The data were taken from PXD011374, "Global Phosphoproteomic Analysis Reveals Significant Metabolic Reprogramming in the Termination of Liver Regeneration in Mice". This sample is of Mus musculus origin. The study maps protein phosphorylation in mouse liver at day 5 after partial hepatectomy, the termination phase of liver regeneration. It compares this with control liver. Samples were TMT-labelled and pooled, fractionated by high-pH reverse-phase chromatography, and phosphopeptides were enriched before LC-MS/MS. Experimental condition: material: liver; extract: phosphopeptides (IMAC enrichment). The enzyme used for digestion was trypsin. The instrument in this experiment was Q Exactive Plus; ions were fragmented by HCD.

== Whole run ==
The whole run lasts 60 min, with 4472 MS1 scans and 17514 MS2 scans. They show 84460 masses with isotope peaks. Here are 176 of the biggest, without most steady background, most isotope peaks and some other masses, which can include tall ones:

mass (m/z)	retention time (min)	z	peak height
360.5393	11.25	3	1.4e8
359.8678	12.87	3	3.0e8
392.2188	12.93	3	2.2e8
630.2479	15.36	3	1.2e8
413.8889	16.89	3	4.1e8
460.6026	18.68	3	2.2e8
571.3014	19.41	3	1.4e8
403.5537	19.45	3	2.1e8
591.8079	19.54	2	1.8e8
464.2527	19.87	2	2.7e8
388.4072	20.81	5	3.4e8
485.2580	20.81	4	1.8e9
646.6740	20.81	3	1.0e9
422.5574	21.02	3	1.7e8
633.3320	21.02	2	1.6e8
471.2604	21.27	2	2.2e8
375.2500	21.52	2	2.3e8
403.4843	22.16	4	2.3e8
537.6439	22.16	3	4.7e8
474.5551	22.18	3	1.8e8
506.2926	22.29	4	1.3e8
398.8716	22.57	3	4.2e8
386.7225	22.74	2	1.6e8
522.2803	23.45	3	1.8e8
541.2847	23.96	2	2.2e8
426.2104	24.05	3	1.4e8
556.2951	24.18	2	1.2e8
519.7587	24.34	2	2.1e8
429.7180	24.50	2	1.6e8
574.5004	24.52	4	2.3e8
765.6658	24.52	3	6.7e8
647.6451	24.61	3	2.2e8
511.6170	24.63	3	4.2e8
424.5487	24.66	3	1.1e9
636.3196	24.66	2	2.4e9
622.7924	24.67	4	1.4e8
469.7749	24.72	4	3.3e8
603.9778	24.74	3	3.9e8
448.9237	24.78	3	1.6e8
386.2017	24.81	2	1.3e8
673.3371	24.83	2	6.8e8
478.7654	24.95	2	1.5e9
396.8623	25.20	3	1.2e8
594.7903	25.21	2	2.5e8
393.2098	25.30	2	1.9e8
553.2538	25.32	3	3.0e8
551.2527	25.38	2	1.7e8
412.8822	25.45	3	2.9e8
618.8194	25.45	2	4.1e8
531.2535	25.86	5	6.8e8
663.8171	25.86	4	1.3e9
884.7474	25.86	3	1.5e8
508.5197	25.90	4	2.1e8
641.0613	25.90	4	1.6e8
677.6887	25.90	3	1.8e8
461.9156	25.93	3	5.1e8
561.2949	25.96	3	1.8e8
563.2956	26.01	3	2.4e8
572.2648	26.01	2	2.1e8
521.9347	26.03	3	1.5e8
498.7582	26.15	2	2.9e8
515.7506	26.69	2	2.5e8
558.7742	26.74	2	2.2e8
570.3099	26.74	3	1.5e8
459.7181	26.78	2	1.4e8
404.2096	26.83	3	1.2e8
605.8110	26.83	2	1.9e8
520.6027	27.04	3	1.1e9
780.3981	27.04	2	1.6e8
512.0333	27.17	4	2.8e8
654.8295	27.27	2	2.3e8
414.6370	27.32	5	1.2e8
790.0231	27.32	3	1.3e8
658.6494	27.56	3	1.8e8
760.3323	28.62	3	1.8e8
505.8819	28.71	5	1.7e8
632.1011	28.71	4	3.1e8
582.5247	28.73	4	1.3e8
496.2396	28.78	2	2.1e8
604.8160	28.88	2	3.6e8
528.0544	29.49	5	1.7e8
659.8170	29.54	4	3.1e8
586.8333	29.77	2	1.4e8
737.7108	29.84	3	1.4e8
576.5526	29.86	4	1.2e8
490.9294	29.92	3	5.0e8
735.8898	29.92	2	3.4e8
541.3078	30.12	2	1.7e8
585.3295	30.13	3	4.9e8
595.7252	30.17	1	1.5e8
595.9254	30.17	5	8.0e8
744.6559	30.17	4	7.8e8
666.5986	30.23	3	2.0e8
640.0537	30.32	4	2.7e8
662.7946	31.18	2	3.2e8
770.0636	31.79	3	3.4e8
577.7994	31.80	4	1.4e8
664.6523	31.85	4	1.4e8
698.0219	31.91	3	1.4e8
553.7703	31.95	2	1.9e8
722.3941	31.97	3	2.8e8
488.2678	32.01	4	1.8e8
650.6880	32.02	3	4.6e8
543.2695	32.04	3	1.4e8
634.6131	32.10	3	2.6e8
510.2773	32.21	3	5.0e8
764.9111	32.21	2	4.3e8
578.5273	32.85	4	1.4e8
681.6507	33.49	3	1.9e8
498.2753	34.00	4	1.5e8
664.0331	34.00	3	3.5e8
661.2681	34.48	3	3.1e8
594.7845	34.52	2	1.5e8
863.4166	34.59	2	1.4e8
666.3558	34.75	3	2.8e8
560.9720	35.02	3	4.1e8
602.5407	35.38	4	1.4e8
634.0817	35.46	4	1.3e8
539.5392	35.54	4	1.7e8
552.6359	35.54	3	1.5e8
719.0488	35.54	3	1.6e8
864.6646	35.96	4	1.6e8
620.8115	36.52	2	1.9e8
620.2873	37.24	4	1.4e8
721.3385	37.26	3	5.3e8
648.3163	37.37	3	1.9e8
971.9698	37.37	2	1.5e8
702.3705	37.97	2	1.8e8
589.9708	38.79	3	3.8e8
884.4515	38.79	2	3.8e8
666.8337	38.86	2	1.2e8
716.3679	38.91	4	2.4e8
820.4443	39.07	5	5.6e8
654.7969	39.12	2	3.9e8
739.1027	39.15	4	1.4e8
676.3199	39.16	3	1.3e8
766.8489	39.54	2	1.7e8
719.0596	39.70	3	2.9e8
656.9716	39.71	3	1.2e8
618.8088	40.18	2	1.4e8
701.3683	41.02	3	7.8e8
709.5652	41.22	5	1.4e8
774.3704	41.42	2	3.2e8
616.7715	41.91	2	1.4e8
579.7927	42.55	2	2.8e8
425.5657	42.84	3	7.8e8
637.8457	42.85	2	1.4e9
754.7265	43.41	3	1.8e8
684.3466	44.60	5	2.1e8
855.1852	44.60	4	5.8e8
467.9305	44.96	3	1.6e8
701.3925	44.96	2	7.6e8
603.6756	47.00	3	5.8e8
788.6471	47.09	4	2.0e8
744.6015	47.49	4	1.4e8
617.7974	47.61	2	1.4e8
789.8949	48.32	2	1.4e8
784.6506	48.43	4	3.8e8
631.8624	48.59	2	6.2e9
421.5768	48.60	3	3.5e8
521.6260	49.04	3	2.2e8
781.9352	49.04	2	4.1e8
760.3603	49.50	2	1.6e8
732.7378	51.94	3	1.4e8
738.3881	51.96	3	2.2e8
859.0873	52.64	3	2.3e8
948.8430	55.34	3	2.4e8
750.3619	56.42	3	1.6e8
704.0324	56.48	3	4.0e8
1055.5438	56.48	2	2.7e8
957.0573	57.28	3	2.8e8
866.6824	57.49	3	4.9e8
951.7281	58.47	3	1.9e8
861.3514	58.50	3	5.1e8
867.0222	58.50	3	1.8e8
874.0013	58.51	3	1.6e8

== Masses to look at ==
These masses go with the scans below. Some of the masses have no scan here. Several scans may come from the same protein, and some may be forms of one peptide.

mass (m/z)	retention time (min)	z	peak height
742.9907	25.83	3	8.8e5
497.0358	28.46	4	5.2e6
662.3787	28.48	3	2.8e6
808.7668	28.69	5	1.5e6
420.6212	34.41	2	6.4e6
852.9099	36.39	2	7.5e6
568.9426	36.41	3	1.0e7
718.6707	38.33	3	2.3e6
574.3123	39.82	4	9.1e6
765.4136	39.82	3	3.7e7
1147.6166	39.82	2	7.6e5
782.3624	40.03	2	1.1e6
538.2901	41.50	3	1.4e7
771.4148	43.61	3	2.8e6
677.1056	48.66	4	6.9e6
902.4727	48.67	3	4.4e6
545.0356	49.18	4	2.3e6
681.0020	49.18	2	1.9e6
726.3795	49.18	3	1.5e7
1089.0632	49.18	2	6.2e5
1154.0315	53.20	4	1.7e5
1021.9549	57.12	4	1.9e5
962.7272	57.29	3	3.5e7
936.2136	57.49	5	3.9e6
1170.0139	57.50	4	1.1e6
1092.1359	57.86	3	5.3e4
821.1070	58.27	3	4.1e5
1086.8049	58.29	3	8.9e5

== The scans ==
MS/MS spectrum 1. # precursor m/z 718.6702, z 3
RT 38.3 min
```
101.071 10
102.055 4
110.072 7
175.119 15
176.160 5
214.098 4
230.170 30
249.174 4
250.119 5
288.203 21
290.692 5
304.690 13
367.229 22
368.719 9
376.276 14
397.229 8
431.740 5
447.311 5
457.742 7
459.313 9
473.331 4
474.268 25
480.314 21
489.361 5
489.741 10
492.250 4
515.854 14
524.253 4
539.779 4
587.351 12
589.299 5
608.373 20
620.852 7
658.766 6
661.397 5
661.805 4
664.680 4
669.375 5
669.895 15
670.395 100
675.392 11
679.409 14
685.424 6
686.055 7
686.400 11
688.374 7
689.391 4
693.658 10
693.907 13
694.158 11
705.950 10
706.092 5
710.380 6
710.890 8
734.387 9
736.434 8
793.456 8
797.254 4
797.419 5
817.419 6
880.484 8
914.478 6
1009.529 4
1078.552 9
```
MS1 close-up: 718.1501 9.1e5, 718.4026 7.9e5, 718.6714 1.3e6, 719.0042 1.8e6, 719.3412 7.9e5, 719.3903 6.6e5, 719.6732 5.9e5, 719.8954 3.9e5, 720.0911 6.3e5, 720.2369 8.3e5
Peptide: (+229.16)-HLQQGSES(+79.97)PM(+15.99)M(+15.99)IGELR, probability 0.99
Source protein: Ubiquitin carboxyl-terminal hydrolase 24 (Usp24, B1AY13)
Identified fragments:
101.071,imm Q
102.055,imm E
110.072,imm H
175.119,y1
230.170,cleaved tag
288.203,y2
304.690,b3^2
367.229,b1
368.719,b4^2
397.229,b5^2
431.740,b6-H2O^2
457.742,y8-CH4SO^2
474.268,y4
480.314,b2
489.741,y8^2
524.253,y9-H3PO4^2
539.779,b8-H3PO4^2
587.351,y5
608.373,b3
734.387,y6
736.434,b4
793.456,b5
817.419,y7-CH4SO
880.484,b6
914.478,y8-CH4SO
1009.529,b7
1078.552,b8-H3PO4

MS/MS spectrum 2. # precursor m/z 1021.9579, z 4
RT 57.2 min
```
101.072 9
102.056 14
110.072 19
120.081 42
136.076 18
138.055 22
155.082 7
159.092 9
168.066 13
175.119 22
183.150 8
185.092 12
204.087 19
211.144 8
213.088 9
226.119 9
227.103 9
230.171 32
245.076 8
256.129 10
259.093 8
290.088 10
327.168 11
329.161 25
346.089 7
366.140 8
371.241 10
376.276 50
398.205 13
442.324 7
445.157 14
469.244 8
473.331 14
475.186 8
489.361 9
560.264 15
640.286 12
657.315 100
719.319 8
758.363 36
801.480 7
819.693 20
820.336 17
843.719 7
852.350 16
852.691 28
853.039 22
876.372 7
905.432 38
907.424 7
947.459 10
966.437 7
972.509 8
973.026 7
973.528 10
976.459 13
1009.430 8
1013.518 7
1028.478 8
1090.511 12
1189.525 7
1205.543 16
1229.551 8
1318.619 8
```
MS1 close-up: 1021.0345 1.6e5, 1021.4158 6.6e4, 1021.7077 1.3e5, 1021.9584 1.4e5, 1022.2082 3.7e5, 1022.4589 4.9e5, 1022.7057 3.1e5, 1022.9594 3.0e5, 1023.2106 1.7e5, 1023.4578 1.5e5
Peptide: (+229.16)-MS(+79.97)FAS(+79.97)NLNHYGM(+15.99)THVASVSDVLLDNAFTPPC(+57.02)QR, probability 0.25; else (+229.16)-MSFAS(+79.97)NLNHYGM(+15.99)THVAS(+79.97)VSDVLLDNAFTPPC(+57.02)QR, probability 0.10; else (+229.16)-MS(+79.97)FASNLNHYGM(+15.99)THVAS(+79.97)VSDVLLDNAFTPPC(+57.02)QR, probability 0.10; else (+229.16)-MSFAS(+79.97)NLNHYGM(+15.99)THVASVS(+79.97)DVLLDNAFTPPC(+57.02)QR, probability 0.10; else something unlisted, probability 0.45
Source protein: Acetyl-CoA carboxylase 1 (Acaca, Q5SWU9), if the peptide is right
Identified fragments, taking the likeliest candidate:
101.072,imm Q
110.072,imm H
120.081,imm F
136.076,imm Y
175.119,y1
230.171,cleaved tag
329.161,y5^2
560.264,y4
640.286,y5-NH3
657.315,y5
758.363,y6
852.350,b20^3
852.691,b20^3 isotope
905.432,y7
1090.511,y9
1205.543,y10
1318.619,y11

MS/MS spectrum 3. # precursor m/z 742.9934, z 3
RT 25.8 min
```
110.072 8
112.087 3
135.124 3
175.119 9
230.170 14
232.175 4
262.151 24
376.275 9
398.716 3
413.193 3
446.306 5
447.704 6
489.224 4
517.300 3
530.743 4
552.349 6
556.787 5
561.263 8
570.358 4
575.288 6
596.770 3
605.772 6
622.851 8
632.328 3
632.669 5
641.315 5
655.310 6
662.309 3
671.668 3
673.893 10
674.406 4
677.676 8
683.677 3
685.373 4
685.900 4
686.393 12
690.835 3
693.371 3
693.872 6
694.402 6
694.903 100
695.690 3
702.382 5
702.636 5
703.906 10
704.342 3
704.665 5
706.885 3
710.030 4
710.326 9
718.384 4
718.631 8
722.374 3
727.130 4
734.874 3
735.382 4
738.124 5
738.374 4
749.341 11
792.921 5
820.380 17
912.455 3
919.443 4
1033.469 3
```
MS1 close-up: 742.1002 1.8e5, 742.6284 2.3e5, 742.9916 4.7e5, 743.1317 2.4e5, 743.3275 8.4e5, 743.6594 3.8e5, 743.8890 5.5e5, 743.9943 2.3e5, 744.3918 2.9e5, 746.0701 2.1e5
Peptide: (+229.16)-RQSS(+79.97)GS(+79.97)TTNVASTPSDSR, probability 0.45; else (+229.16)-RQS(+79.97)SGS(+79.97)TTNVASTPSDSR, probability 0.35; else (+229.16)-RQS(+79.97)S(+79.97)GSTTNVASTPSDSR, probability 0.05
Source protein: CLIP-associating protein 1 (Clasp1, A0A087WP42)
Identified fragments, taking the likeliest candidate:
112.087,imm R-NH3
175.119,y1
230.170,cleaved tag
262.151,y2
413.193,b5^2
447.704,b6-H3PO4^2
561.263,y5
605.772,b9-H3PO4^2
655.310,b10-H3PO4^2
662.309,y6
710.326,parent-H3PO4^3
749.341,y7
820.380,y8
919.443,y9

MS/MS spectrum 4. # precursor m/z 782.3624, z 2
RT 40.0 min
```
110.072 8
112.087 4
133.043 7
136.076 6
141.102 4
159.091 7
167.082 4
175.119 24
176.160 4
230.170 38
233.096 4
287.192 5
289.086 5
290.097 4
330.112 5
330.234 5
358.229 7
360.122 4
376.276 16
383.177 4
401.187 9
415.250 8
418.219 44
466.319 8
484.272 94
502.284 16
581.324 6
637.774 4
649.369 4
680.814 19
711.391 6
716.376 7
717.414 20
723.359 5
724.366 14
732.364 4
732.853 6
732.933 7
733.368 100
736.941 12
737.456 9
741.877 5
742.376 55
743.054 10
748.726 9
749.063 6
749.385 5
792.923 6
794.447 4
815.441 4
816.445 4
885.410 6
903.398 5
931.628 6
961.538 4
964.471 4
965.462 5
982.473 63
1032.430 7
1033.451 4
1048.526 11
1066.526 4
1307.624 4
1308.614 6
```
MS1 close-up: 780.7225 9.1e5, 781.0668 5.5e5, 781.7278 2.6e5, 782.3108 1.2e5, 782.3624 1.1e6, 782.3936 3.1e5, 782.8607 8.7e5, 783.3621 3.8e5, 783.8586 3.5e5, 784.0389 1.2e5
Peptide: (+229.16)-GAGS(+79.97)PPPASDWGR, probability 0.99
Source protein: F-box only protein 4 (Fbxo4, Q8CHQ0)
Identified fragments:
112.087,imm R-NH3
159.091,imm W
175.119,y1
230.170,cleaved tag
287.192,b1
330.234,a2
358.229,b2
401.187,y3-NH3
415.250,b3
418.219,y3
484.272,b4-H3PO4
581.324,b5-H3PO4
733.368,parent-H3PO4^2
885.410,y8
964.471,y9-H2O
965.462,y9-NH3
982.473,y9
1048.526,b10-H3PO4

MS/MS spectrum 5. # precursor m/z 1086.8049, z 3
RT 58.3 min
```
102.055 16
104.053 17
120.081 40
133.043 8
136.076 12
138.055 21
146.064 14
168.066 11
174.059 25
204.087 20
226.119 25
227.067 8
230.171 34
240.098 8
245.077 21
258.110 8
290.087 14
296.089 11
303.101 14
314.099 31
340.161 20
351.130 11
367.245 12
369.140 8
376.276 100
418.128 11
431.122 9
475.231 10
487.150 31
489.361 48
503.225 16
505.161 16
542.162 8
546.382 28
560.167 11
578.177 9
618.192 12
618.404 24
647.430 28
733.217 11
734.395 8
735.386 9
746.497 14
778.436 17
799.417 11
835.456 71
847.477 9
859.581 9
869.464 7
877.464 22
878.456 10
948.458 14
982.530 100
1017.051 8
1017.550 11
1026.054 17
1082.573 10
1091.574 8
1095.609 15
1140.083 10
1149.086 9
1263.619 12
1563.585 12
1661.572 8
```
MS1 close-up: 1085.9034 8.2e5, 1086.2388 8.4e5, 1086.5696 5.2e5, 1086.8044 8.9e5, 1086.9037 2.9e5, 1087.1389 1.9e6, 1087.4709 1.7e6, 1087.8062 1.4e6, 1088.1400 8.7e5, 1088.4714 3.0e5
Peptide: (+42.01)-MEDS(+79.97)MDMDMSPLRPQNYLFGC(+57.02)ELK(+229.16), probability 0.50; else (+42.01)-MEDSMDMDMS(+79.97)PLRPQNYLFGC(+57.02)ELK(+229.16), probability 0.45
Source protein: Nucleophosmin (Npm1, Q61937)
Identified fragments, taking the likeliest candidate:
102.055,imm E
104.053,imm M
120.081,imm F
133.043,imm C(cam)
136.076,imm Y
146.064,a1
174.059,b1
226.119,int PQ
227.067,int ED-H2O
230.171,cleaved tag
245.077,int ED
303.101,b2
340.161,int PQN
367.245,int PLR
376.276,y1
418.128,b3
487.150,b4-H3PO4
489.361,y2
503.225,int PQNY
618.192,b5-H3PO4
618.404,y3
733.217,b6-H3PO4
778.436,y4
799.417,y11^2
835.456,y5
877.464,y12^2
982.530,y6
1017.051,y15-H2O^2
1017.550,y15-H2O^2 isotope
1026.054,y15^2
1082.573,y16-H2O^2
1091.574,y16^2
1095.609,y7
1140.083,y17-H2O^2
1149.086,y17^2
1563.585,b13-H3PO4
1661.572,b13

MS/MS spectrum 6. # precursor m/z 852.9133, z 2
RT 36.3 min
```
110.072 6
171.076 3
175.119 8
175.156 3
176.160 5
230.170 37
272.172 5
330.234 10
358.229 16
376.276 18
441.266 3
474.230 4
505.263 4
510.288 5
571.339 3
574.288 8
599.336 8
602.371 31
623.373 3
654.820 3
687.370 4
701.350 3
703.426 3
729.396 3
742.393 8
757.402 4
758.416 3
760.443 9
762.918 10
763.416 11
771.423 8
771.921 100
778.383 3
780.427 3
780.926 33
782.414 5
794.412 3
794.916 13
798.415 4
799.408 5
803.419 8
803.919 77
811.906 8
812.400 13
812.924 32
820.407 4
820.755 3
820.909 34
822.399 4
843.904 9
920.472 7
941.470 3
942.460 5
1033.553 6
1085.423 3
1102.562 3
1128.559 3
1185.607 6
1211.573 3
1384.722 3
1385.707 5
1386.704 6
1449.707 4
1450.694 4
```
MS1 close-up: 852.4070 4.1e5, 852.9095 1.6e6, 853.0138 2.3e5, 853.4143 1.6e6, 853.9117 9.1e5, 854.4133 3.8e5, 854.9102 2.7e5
Peptide: (+229.16)-QM(+15.99)S(+79.97)LC(+57.02)GTPEK(+229.16), probability 0.99
Source protein: Ubiquitin carboxyl-terminal hydrolase 24 (Usp24, B1AY13)
Identified fragments:
230.170,cleaved tag
330.234,a1
358.229,b1
376.276,y1
441.266,b2-CH4SO
505.263,b2
574.288,b3-H3PO4
602.371,y3
687.370,b4-H3PO4
703.426,y4
760.443,y5
803.919,parent-H3PO4^2
820.909,parent-CH4SO^2
843.904,parent-H2O^2
920.472,y6
1033.553,y7

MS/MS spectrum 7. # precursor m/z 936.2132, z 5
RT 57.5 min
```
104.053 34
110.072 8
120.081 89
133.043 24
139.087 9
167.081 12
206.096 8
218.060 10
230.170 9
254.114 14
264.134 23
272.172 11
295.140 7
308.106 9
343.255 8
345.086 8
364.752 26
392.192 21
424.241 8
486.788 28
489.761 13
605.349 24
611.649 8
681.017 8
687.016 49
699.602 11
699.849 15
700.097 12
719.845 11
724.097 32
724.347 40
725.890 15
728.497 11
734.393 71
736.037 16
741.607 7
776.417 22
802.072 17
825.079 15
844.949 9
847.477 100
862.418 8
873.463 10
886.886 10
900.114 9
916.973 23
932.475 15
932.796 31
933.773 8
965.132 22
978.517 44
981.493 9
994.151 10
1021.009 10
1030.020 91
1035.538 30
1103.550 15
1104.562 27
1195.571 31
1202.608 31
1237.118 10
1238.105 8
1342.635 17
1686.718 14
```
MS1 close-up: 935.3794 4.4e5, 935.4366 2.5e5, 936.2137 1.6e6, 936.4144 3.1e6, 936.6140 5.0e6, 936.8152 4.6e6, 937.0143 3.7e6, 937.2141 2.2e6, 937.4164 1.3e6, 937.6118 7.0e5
Peptide: (+229.16)-IFDEIMGC(+57.02)FC(+57.02)DS(+79.97)PPQS(+79.97)PTFPESGHTSLYDEDK(+229.16)VPR, probability 0.95
Source protein: Acetyl-CoA carboxylase 1 (Acaca, Q5SWU9)
Identified fragments:
104.053,imm M
110.072,imm H
120.081,imm F
133.043,imm C(cam)
218.060,int GC(+57.02)
230.170,cleaved tag
272.172,y2
308.106,int C(+57.02)F
343.255,b1
364.752,y4^2
486.788,y6^2
605.349,b3
611.649,y14^3
687.016,y16^3
725.890,y10^2
728.497,y4
734.393,b4
736.037,y17^3
776.417,y11^2
802.072,y19^3
844.949,y12^2
847.477,b5
873.463,y13^2
916.973,y14^2
965.132,y23^3
978.517,b6
981.493,y15^2
1021.009,y16-H2O^2
1030.020,y16^2
1035.538,b7
1103.550,y17^2
1195.571,b8
1202.608,y19^2
1237.118,y20-H3PO4^2
1342.635,b9
1686.718,b12-H3PO4

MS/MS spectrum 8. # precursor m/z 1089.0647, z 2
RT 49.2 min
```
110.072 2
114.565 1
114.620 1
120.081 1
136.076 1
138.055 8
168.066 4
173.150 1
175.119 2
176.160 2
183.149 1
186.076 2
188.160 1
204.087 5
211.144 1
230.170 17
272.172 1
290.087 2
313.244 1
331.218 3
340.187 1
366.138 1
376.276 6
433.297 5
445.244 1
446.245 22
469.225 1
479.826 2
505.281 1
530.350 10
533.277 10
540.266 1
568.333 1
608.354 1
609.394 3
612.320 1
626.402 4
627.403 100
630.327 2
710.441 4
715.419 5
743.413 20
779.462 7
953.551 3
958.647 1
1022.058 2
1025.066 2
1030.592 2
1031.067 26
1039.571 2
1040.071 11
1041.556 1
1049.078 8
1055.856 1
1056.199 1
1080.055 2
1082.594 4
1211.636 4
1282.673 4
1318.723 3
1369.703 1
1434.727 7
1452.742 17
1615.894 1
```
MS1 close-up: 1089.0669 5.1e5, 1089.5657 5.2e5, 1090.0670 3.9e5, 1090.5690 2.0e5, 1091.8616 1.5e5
Peptide: (+229.16)-TDSPLPLEEAST(+79.97)PPGK(+229.16), probability 0.99
Source protein: Transmembrane protein 115 (Tmem115, Q9WUH1)
Identified fragments:
183.149,int PL-CO
211.144,int PL
230.170,cleaved tag
331.218,b1
340.187,int PLE
376.276,y1
433.297,y2
446.245,b2
505.281,a3
530.350,y3
533.277,b3
540.266,int PLEEA
609.394,y4-H2O
612.320,b4-H2O
627.403,y4
630.327,b4
710.441,y5-H3PO4
715.419,a5
743.413,b5
953.551,b7
1040.071,parent-H3PO4^2
1080.055,parent-H2O^2
1082.594,b8
1211.636,b9
1282.673,b10
1369.703,b11
1452.742,b12-H3PO4

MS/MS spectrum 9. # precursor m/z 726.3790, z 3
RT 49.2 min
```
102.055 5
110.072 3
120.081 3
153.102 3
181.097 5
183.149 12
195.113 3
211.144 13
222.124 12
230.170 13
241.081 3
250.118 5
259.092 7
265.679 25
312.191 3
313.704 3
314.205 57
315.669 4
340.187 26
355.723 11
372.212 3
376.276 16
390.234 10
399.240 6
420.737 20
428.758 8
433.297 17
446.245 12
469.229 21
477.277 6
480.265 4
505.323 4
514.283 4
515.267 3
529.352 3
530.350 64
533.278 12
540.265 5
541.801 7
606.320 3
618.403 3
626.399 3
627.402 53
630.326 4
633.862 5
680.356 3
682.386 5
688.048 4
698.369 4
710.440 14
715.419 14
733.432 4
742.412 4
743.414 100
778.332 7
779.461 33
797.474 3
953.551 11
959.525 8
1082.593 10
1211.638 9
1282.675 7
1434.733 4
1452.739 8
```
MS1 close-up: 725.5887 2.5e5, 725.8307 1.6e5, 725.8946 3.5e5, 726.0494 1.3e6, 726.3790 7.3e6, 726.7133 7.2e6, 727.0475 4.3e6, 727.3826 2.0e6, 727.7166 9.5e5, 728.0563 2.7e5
The same neutral mass as scan 8, at another charge and at about the same time. Shared peaks include that scan's b7, b8, b9, b10, y1, y2, y3 and y4.
Peptide: (+229.16)-TDSPLPLEEAST(+79.97)PPGK(+229.16), probability 0.98
Source protein: Transmembrane protein 115 (Tmem115, Q9WUH1)
Identified fragments:
102.055,imm E
183.149,int PL-CO
195.113,int PP
211.144,int PL
230.170,cleaved tag
241.081,int EE-H2O
259.092,int EE
265.679,y3^2
314.205,y4^2
340.187,int PLE
355.723,y5-H3PO4^2
376.276,y1
399.240,y6-H3PO4^2
433.297,y2
446.245,b2
469.229,int PLEE
515.267,b3-H2O
530.350,y3
533.278,b3
540.265,int PLEEA
627.402,y4
630.326,b4
710.440,y5-H3PO4
715.419,a5
743.414,b5
797.474,y6-H3PO4
953.551,b7
1082.593,b8
1211.638,b9
1282.675,b10
1452.739,b12-H3PO4

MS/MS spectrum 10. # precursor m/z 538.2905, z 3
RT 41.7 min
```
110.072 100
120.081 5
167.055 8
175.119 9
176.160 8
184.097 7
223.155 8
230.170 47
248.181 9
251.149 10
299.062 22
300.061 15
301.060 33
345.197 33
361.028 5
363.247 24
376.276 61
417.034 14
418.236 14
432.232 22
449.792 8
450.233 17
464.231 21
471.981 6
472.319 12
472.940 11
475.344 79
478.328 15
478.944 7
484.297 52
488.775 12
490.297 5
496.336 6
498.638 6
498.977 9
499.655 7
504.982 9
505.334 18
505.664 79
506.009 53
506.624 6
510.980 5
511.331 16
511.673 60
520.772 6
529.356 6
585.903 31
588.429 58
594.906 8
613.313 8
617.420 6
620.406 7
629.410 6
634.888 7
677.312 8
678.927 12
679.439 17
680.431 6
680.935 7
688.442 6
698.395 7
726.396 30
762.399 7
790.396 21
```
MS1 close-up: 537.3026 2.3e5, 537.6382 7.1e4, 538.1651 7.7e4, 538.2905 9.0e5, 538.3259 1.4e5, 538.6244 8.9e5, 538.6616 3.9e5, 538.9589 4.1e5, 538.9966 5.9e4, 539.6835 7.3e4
Peptide: (+229.16)-S(+79.97)SM(+15.99)SGLHLVK(+229.16), probability 0.40; else (+229.16)-SS(+79.97)M(+15.99)SGLHLVK(+229.16), probability 0.35; else (+229.16)-SSM(+15.99)S(+79.97)GLHLVK(+229.16), probability 0.25
Source protein: Acetyl-CoA carboxylase 1 (Acaca, Q5SWU9)
Identified fragments, taking the likeliest candidate:
110.072,imm H
230.170,cleaved tag
363.247,y4^2
376.276,y1
464.231,b7-H3PO4^2
475.344,y2
520.772,b8-H3PO4^2
588.429,y3
677.312,b5-H3PO4
790.396,b6-H3PO4

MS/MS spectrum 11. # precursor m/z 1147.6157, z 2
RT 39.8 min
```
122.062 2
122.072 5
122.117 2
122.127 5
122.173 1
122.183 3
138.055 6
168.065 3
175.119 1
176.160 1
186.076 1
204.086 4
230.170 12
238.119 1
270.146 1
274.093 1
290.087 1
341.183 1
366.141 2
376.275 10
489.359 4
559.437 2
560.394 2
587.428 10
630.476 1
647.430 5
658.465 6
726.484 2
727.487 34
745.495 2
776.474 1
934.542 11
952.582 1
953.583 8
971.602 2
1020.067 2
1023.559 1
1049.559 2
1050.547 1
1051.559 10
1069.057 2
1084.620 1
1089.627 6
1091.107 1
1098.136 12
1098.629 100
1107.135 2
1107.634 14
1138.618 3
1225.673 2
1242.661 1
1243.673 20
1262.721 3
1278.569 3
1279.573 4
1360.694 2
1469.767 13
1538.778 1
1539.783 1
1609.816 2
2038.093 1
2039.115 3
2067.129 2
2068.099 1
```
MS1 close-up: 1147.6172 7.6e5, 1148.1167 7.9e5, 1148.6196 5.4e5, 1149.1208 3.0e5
Peptide: (+229.16)-K(+229.16)AS(+79.97)PEPPDSAESALK(+229.16), probability 0.99
Source protein: Probable E3 ubiquitin-protein ligase IRF2BPL (Irf2bpl, Q8K3X4)
Identified fragments:
230.170,cleaved tag
376.275,y1
489.359,y2
559.437,a1
560.394,y3
587.428,b1
630.476,a2
647.430,y4
658.465,b2
727.487,b3-H3PO4
776.474,y5
934.542,y7
953.583,b5-H3PO4
1023.559,a5
1049.559,y8
1051.559,b5
1098.629,parent-H3PO4^2
1138.618,parent-H2O^2
1225.673,y10-H2O
1243.673,y10
1262.721,b8-H3PO4
1360.694,b8
1469.767,y12
1538.778,y13-H3PO4
1539.783,y13-H3PO4 isotope
1609.816,y14-H3PO4

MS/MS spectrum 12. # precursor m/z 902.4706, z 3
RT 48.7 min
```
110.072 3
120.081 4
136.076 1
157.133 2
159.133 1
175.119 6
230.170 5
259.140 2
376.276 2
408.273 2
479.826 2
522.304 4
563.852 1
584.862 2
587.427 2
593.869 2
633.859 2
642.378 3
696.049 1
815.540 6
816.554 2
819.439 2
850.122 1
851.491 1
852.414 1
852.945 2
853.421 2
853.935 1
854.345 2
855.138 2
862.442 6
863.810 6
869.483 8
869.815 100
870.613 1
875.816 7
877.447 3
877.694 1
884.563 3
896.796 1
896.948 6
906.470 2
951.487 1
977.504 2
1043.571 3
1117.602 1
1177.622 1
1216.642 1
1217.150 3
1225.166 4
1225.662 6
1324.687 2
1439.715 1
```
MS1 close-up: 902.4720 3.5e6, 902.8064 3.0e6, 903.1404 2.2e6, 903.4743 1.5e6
Peptide: (+229.16)-K(+229.16)IDS(+79.97)QRDFTVASPAEFVTR, probability 0.99
Source protein: Acetyl-CoA carboxylase 1 (Acaca, Q5SWU9)
Identified fragments:
120.081,imm F
175.119,y1
230.170,cleaved tag
259.140,y2-NH3
408.273,b3^2
522.304,y4
584.862,b6-H3PO4^2
587.427,b1
642.378,b7-H3PO4^2
815.540,b3
819.439,y7
851.491,b11-H3PO4^2
853.935,y15-NH3^2
862.442,y15^2
869.815,parent-H3PO4^3
884.563,b4-H3PO4
896.796,parent-NH3^3
896.948,y16-H3PO4^2
906.470,y8
977.504,y9
1043.571,b15-H3PO4^2
1177.622,y11
1324.687,y12
1439.715,y13

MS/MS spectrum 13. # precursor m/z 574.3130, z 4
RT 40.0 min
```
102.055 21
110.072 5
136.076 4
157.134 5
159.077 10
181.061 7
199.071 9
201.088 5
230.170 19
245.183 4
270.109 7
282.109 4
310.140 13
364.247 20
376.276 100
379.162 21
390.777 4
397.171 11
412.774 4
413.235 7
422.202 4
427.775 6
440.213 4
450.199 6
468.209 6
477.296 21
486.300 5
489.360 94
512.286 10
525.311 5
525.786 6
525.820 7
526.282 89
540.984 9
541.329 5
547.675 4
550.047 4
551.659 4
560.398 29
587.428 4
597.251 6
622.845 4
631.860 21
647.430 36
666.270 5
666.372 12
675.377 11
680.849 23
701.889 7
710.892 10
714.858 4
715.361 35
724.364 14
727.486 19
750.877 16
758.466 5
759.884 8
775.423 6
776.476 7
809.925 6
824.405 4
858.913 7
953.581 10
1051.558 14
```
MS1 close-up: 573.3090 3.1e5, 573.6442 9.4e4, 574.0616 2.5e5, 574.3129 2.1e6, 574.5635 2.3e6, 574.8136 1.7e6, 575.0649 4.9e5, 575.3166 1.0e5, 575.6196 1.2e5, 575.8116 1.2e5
Same neutral mass as scan 11, at another charge and at about the same time. The peaks in common include that scan's b1, b5, y1, y2, y3, y4 and y5.
Peptide: (+229.16)-K(+229.16)AS(+79.97)PEPPDSAESALK(+229.16), probability 0.99
Source protein: Probable E3 ubiquitin-protein ligase IRF2BPL (Irf2bpl, Q8K3X4)
Identified fragments:
102.055,imm E
159.077,int SA
201.088,int AE
230.170,cleaved tag
245.183,y2^2
310.140,int PPD
364.247,b3-H3PO4^2
376.276,y1
397.171,int PPDS
412.774,b4-H3PO4^2
413.235,b3^2
468.209,int PPDSA
477.296,b5-H3PO4^2
489.360,y2
525.820,b6-H3PO4^2
526.282,b5^2
560.398,y3
587.428,b1
597.251,int PPDSAE
631.860,b8-H3PO4^2
647.430,y4
675.377,b9-H3PO4^2
680.849,b8^2
710.892,b10-H3PO4^2
715.361,b9-H2O^2
724.364,b9^2
727.486,b3-H3PO4
750.877,b10-H2O^2
758.466,y5-H2O
759.884,b10^2
775.423,b11-H3PO4^2
776.476,y5
824.405,b11^2
858.913,b12-H2O^2
953.581,b5-H3PO4
1051.558,b5

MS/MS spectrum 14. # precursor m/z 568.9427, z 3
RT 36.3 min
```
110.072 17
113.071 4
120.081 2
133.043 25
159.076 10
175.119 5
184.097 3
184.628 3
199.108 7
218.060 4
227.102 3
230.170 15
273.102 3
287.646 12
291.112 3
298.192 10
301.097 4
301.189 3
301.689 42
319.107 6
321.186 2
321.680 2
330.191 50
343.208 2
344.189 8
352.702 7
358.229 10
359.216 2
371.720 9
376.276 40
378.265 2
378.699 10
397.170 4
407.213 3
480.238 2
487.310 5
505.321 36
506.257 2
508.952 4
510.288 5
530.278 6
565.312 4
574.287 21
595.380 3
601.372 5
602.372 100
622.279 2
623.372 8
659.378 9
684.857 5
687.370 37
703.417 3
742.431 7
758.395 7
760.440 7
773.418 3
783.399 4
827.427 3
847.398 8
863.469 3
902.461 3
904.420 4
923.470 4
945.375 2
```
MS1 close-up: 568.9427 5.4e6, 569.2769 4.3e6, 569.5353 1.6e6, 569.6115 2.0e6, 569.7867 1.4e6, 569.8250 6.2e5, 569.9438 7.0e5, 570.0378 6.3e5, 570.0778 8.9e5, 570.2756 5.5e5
The same neutral mass as scan 6, in a different charge state and at about the same time. Shared peaks include scan 6's b1, y1, y3, y4 and y5.
Peptide: (+229.16)-QM(+15.99)S(+79.97)LC(+57.02)GTPEK(+229.16), probability 0.99
Source protein: Ubiquitin carboxyl-terminal hydrolase 24 (Usp24, B1AY13)
Identified fragments:
133.043,imm C(cam)
159.076,int GT
199.108,int TP
218.060,int C(+57.02)G
227.102,int PE
230.170,cleaved tag
301.097,int C(+57.02)GT-H2O
301.689,y3^2
319.107,int C(+57.02)GT
343.208,y4-H2O^2
358.229,b1
371.720,y5-H2O^2
376.276,y1
487.310,y2-H2O
505.321,y2
574.287,b3-H3PO4
602.372,y3
687.370,b4-H3PO4
703.417,y4
742.431,y5-H2O
760.440,y5
847.398,b5-H3PO4
902.461,y6-H2O
904.420,b6-H3PO4
945.375,b5

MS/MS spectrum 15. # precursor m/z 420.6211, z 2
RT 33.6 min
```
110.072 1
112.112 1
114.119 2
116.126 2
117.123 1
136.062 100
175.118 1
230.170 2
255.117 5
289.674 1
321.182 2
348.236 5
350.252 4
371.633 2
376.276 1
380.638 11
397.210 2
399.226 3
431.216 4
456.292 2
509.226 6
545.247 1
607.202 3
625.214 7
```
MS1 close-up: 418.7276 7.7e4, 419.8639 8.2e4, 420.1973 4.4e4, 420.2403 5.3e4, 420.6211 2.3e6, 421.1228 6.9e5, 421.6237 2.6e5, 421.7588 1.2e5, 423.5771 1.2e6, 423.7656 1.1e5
Peptide: none found

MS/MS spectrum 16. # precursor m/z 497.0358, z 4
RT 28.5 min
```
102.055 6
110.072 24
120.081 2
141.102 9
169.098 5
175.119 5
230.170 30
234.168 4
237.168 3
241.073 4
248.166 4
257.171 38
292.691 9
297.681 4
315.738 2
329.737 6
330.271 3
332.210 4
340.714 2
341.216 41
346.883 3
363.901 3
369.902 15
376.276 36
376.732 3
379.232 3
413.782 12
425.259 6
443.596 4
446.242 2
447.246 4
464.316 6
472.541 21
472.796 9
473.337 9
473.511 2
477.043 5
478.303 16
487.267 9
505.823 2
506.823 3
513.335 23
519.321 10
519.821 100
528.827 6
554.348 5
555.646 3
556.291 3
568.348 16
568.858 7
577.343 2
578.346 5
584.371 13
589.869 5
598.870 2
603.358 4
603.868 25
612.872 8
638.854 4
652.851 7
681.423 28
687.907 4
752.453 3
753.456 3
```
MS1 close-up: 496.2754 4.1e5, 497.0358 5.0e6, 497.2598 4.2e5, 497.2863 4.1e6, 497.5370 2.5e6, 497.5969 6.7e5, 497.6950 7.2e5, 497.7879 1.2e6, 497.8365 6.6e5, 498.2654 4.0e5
Peptide: (+229.16)-AK(+229.16)PAET(+79.97)PAPAHK(+229.16), probability 0.99
Source protein: Dihydrolipoyllysine-residue succinyltransferase component of 2-oxoglutarate dehydrogenase complex, mitochondrial (Dlst, Q9D2G2)
Identified fragments:
102.055,imm E
110.072,imm H
141.102,int PA-CO
169.098,int PA
230.170,cleaved tag
257.171,y2^2
292.691,y3^2
329.737,b2^2
341.216,y4^2
376.276,y1
376.732,y5^2
413.782,b4^2
425.259,y6^2
472.541,parent-H3PO4^4
472.796,parent-H3PO4^4 isotope
478.303,b5^2
513.335,y2
519.821,b6-H3PO4^2
568.348,b7-H3PO4^2
584.371,y3
603.868,b8-H3PO4^2
652.851,b8^2
681.423,y4
687.907,b10-H3PO4^2

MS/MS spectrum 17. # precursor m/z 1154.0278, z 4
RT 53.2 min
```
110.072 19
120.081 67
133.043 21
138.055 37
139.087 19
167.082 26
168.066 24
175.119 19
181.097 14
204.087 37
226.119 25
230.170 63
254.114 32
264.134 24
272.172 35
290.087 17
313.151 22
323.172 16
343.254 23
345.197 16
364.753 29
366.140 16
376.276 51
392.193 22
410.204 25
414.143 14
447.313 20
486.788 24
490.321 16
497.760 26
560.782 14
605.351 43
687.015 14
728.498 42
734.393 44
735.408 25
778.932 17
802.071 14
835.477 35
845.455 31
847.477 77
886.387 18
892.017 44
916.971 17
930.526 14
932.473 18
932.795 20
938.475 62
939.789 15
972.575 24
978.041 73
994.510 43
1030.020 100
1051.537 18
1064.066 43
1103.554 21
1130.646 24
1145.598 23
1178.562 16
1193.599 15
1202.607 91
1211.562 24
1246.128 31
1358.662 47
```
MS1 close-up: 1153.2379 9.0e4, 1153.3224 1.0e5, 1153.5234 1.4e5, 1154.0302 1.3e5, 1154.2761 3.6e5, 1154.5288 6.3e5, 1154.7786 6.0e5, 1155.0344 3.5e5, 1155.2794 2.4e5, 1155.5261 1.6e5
Against scan 7, this peptide measures about 63.95 Da lighter. Shared peaks include scan 7's y4^2, y6^2, y14^2, y16^2, y16^3, y17^2, y19^2 and y19^3.
Peptide: (+229.16)-IFDEIM(+15.99)GC(+57.02)FC(+57.02)DS(+79.97)PPQSPTFPESGHTSLYDEDK(+229.16)VPR, probability 0.75; else (+229.16)-IFDEIM(+15.99)GC(+57.02)FC(+57.02)DSPPQS(+79.97)PTFPESGHTSLYDEDK(+229.16)VPR, probability 0.20
Source protein: Acetyl-CoA carboxylase 1 (Acaca, Q5SWU9)
Identified fragments, taking the likeliest candidate:
110.072,imm H
120.081,imm F
133.043,imm C(cam)
175.119,y1
226.119,int PQ
230.170,cleaved tag
272.172,y2
313.151,int PQS
323.172,int PPQ
343.254,b1
364.753,y4^2
410.204,int PPQS
486.788,y6^2
490.321,b2
605.351,b3
687.015,y16^3
728.498,y4
734.393,b4
802.071,y19^3
847.477,b5
916.971,y14^2
938.475,y23^3
972.575,y6
994.510,b6
1030.020,y16^2
1051.537,b7
1103.554,y17^2
1193.599,y19-H2O^2
1202.607,y19^2
1211.562,b8
1246.128,y20^2

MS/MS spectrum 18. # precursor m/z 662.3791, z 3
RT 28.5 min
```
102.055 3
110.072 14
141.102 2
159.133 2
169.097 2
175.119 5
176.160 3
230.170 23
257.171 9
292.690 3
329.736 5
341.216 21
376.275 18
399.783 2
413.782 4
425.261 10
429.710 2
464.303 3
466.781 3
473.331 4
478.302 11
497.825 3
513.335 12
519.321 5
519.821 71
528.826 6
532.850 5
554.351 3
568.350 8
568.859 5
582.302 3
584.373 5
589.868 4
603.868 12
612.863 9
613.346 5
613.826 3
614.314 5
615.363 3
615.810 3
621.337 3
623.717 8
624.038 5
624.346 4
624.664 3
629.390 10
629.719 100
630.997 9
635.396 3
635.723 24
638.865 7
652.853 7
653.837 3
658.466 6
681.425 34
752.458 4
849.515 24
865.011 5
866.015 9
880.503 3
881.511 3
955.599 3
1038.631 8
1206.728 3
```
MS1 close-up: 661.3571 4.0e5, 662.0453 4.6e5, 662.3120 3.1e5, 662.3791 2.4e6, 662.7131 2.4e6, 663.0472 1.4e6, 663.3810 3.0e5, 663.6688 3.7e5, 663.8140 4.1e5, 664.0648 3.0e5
The same neutral mass as scan 16, at another charge and at about the same time. Shared peaks include scan 16's y1, y2, y2^2, y3, y3^2, y4, y4^2 and y6^2.
Peptide: (+229.16)-AK(+229.16)PAET(+79.97)PAPAHK(+229.16), probability 0.99
Source protein: Dihydrolipoyllysine-residue succinyltransferase component of 2-oxoglutarate dehydrogenase complex, mitochondrial (Dlst, Q9D2G2)
Identified fragments:
102.055,imm E
110.072,imm H
141.102,int PA-CO
169.097,int PA
230.170,cleaved tag
257.171,y2^2
292.690,y3^2
329.736,b2^2
341.216,y4^2
376.275,y1
413.782,b4^2
425.261,y6^2
466.781,y7-H3PO4^2
478.302,b5^2
513.335,y2
519.821,b6-H3PO4^2
568.350,b7-H3PO4^2
584.373,y3
603.868,b8-H3PO4^2
615.810,y9^2
629.719,parent-H3PO4^3
652.853,b8^2
658.466,b2
681.425,y4
752.458,y5
849.515,y6
955.599,b5
1038.631,b6-H3PO4
1206.728,b8-H3PO4

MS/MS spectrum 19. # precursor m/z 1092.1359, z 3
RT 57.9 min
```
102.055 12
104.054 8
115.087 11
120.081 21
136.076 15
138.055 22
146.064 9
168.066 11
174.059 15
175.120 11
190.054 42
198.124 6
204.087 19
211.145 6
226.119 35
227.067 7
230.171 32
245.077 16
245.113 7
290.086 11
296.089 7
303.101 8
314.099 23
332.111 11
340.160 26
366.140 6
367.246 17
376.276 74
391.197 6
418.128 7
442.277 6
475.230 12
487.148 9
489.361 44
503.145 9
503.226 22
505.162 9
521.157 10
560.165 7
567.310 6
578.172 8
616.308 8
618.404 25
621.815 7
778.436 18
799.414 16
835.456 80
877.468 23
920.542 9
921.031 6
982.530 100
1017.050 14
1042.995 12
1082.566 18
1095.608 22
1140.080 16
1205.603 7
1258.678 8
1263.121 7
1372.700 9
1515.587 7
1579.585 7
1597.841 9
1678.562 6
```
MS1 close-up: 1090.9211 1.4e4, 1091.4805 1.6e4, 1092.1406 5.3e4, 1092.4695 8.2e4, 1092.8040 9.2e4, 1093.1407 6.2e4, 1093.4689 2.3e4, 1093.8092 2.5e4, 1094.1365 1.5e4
Peptide: (+42.01)-MEDSM(+15.99)DMDMS(+79.97)PLRPQNYLFGC(+57.02)ELK(+229.16), probability 0.95
Source protein: Nucleophosmin (Npm1, Q61937)
Identified fragments:
102.055,imm E
104.054,imm M
120.081,imm F
136.076,imm Y
146.064,a1
174.059,b1
198.124,int PQ-CO
211.145,int PL
226.119,int PQ
227.067,int ED-H2O
230.171,cleaved tag
245.077,int ED
303.101,b2
314.099,int EDS-H2O
332.111,int EDS
340.160,int PQN
367.246,int PLR
376.276,y1
391.197,int NYL
418.128,b3
487.148,b4-H2O
489.361,y2
503.226,int PQNY
505.162,b4
616.308,int PQNYL
618.404,y3
778.436,y4
799.414,y11^2
835.456,y5
877.468,y12^2
982.530,y6
1017.050,y15-H3PO4^2
1082.566,y16-H3PO4^2
1095.608,y7
1140.080,y17-H3PO4^2
1205.603,y18-H3PO4^2
1258.678,y8
1263.121,y19-H3PO4^2
1579.585,b13-H3PO4
1597.841,y11

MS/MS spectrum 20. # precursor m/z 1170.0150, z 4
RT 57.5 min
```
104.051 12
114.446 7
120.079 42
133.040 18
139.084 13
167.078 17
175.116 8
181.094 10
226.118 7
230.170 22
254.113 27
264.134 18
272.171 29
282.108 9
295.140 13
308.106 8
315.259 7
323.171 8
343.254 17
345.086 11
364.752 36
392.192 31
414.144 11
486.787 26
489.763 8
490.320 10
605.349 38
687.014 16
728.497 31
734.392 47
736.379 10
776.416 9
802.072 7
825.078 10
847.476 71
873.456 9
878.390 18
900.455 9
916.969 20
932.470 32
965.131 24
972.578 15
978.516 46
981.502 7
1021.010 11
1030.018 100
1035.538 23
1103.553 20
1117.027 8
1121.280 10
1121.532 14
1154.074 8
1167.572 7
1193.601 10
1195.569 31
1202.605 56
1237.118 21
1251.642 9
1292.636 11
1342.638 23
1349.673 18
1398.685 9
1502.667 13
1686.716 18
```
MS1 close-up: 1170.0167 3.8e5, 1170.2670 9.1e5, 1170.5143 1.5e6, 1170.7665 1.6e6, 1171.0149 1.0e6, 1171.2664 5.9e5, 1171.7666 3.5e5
Same neutral mass as scan 7, at another charge and at about the same time. The peaks in common include scan 7's y13^2, y14^2, y16^2, y16^3, y17^2, y19^2, y19^3 and y23^3.
Peptide: (+229.16)-IFDEIMGC(+57.02)FC(+57.02)DS(+79.97)PPQS(+79.97)PTFPESGHTSLYDEDK(+229.16)VPR, probability 0.98
Source protein: Acetyl-CoA carboxylase 1 (Acaca, Q5SWU9)
Identified fragments:
104.051,imm M
120.079,imm F
226.118,int PQ
230.170,cleaved tag
272.171,y2
308.106,int C(+57.02)F
315.259,a1
323.171,int PPQ
343.254,b1
364.752,y4^2
486.787,y6^2
490.320,b2
605.349,b3
687.014,y16^3
728.497,y4
734.392,b4
776.416,y11^2
802.072,y19^3
847.476,b5
873.456,y13^2
916.969,y14^2
965.131,y23^3
978.516,b6
1021.010,y16-H2O^2
1030.018,y16^2
1035.538,b7
1103.553,y17^2
1154.074,y18^2
1167.572,a8
1193.601,y19-H2O^2
1195.569,b8
1202.605,y19^2
1237.118,y20-H3PO4^2
1342.638,b9
1349.673,y22-H3PO4^2
1502.667,b10
1686.716,b12-H3PO4

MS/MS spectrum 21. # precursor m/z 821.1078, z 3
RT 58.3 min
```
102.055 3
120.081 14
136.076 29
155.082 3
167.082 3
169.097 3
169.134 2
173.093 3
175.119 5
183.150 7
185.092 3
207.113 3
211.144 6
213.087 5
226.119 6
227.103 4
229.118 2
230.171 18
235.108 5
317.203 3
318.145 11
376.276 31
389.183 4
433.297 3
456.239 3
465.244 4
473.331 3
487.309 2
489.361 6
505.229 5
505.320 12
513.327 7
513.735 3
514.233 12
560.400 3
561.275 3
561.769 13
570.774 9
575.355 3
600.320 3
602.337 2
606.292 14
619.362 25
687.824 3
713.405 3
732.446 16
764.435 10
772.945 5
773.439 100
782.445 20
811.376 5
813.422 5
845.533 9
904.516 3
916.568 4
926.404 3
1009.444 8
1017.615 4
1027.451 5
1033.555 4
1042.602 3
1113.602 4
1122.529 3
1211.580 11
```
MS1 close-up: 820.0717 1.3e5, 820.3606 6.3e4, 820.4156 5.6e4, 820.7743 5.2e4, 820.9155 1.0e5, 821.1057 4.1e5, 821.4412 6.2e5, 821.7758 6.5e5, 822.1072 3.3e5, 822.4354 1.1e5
Peptide: (+229.16)-TIS(+79.97)AQDTLAYATALLNEK(+229.16), probability 0.50; else (+229.16)-TISAQDT(+79.97)LAYATALLNEK(+229.16), probability 0.30; else (+229.16)-T(+79.97)ISAQDTLAYATALLNEK(+229.16), probability 0.05; else something unlisted, probability 0.15
Source protein: Ubiquitin carboxyl-terminal hydrolase 24 (Usp24, B1AY13)
Identified fragments, taking the likeliest candidate:
102.055,imm E
136.076,imm Y
230.171,cleaved tag
376.276,y1
487.309,y2-H2O
505.320,y2
513.327,b3-H3PO4
602.337,y3-NH3
619.362,y3
732.446,y4
845.533,y5
916.568,y6
1009.444,b7-NH3
1017.615,y7
1122.529,b8-NH3

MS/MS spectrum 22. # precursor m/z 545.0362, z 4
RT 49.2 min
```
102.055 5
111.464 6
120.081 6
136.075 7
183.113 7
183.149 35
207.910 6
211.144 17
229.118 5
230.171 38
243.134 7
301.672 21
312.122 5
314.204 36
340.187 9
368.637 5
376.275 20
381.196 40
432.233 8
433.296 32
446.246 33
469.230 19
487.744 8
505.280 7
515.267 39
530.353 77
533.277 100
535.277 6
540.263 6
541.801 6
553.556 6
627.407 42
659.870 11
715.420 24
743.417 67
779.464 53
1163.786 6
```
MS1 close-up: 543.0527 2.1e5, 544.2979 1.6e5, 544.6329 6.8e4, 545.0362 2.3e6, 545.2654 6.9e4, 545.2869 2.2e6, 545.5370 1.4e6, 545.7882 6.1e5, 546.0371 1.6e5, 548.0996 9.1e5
Peptide: (+229.16)-TDSPLPLEEAST(+79.97)PPGK(+229.16), probability 0.50; else (+229.16)-TDSPLPLEEAS(+79.97)TPPGK(+229.16), probability 0.40
Source protein: Transmembrane protein 115 (Tmem115, Q9WUH1)
Identified fragments, taking the likeliest candidate:
102.055,imm E
183.149,int PL-CO
211.144,int PL
230.171,cleaved tag
243.134,int LE
314.204,y4^2
340.187,int PLE
376.275,y1
433.296,y2
446.246,b2
469.230,int PLEE
505.280,a3
515.267,b3-H2O
530.353,y3
533.277,b3
540.263,int PLEEA
627.407,y4
715.420,a5
743.417,b5

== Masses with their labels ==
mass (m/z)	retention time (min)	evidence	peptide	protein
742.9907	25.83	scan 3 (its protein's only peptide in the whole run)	(+229.16)-RQSS(+79.97)GS(+79.97)TTNVASTPSDSR (site uncertain)	Clasp1 (rests on one peptide)
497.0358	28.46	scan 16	(+229.16)-AK(+229.16)PAET(+79.97)PAPAHK(+229.16)	Dlst
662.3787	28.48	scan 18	(+229.16)-AK(+229.16)PAET(+79.97)PAPAHK(+229.16)	Dlst
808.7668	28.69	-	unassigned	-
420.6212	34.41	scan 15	unassigned	-
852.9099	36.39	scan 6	(+229.16)-QM(+15.99)S(+79.97)LC(+57.02)GTPEK(+229.16)	Usp24
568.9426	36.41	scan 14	(+229.16)-QM(+15.99)S(+79.97)LC(+57.02)GTPEK(+229.16)	Usp24
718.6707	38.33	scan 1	(+229.16)-HLQQGSES(+79.97)PM(+15.99)M(+15.99)IGELR	Usp24
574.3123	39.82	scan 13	(+229.16)-K(+229.16)AS(+79.97)PEPPDSAESALK(+229.16)	Irf2bpl
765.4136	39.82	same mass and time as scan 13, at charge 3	(+229.16)-K(+229.16)AS(+79.97)PEPPDSAESALK(+229.16)	Irf2bpl
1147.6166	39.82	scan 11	(+229.16)-K(+229.16)AS(+79.97)PEPPDSAESALK(+229.16)	Irf2bpl
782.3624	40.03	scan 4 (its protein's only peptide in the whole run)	(+229.16)-GAGS(+79.97)PPPASDWGR	Fbxo4 (rests on one peptide)
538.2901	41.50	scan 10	(+229.16)-S(+79.97)SM(+15.99)SGLHLVK(+229.16) (site uncertain)	Acaca
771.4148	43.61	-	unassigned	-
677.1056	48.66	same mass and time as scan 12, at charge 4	(+229.16)-K(+229.16)IDS(+79.97)QRDFTVASPAEFVTR	Acaca
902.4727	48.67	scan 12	(+229.16)-K(+229.16)IDS(+79.97)QRDFTVASPAEFVTR	Acaca
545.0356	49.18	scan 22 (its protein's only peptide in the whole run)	(+229.16)-TDSPLPLEEAST(+79.97)PPGK(+229.16) (site uncertain)	Tmem115 (rests on one peptide)
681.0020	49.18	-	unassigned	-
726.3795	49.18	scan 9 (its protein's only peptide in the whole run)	(+229.16)-TDSPLPLEEAST(+79.97)PPGK(+229.16)	Tmem115 (rests on one peptide)
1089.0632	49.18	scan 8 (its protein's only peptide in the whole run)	(+229.16)-TDSPLPLEEAST(+79.97)PPGK(+229.16)	Tmem115 (rests on one peptide)
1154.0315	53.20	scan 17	(+229.16)-IFDEIM(+15.99)GC(+57.02)FC(+57.02)DS(+79.97)PPQSPTFPESGHTSLYDEDK(+229.16)VPR (site uncertain)	Acaca
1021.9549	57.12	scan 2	(+229.16)-MS(+79.97)FAS(+79.97)NLNHYGM(+15.99)THVASVSDVLLDNAFTPPC(+57.02)QR (only a guess)	Acaca, if the peptide is right
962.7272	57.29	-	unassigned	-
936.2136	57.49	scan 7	(+229.16)-IFDEIMGC(+57.02)FC(+57.02)DS(+79.97)PPQS(+79.97)PTFPESGHTSLYDEDK(+229.16)VPR	Acaca
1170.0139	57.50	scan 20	(+229.16)-IFDEIMGC(+57.02)FC(+57.02)DS(+79.97)PPQS(+79.97)PTFPESGHTSLYDEDK(+229.16)VPR	Acaca
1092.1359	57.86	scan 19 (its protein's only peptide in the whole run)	(+42.01)-MEDSM(+15.99)DMDMS(+79.97)PLRPQNYLFGC(+57.02)ELK(+229.16)	Npm1 (rests on one peptide)
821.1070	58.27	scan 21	(+229.16)-TIS(+79.97)AQDTLAYATALLNEK(+229.16) (site uncertain)	Usp24
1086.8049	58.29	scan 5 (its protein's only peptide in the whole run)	(+42.01)-MEDS(+79.97)MDMDMSPLRPQNYLFGC(+57.02)ELK(+229.16) (site uncertain)	Npm1 (rests on one peptide)

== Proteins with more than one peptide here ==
- Scans 1, 6, 14 and 21: 3 peptides of Ubiquitin carboxyl-terminal hydrolase 24 (Usp24, B1AY13). These scans cover residues 1280-1289, 2556-2573 and 2594-2609 of its 2617 residues.
- Scans 7, 10, 12, 17 and 20: 3 peptides of Acetyl-CoA carboxylase 1 (Acaca, Q5SWU9). These scans cover residues 76-85, 92-110 and 1247-1281 of its 2345 residues. Scan 2 may belong here too.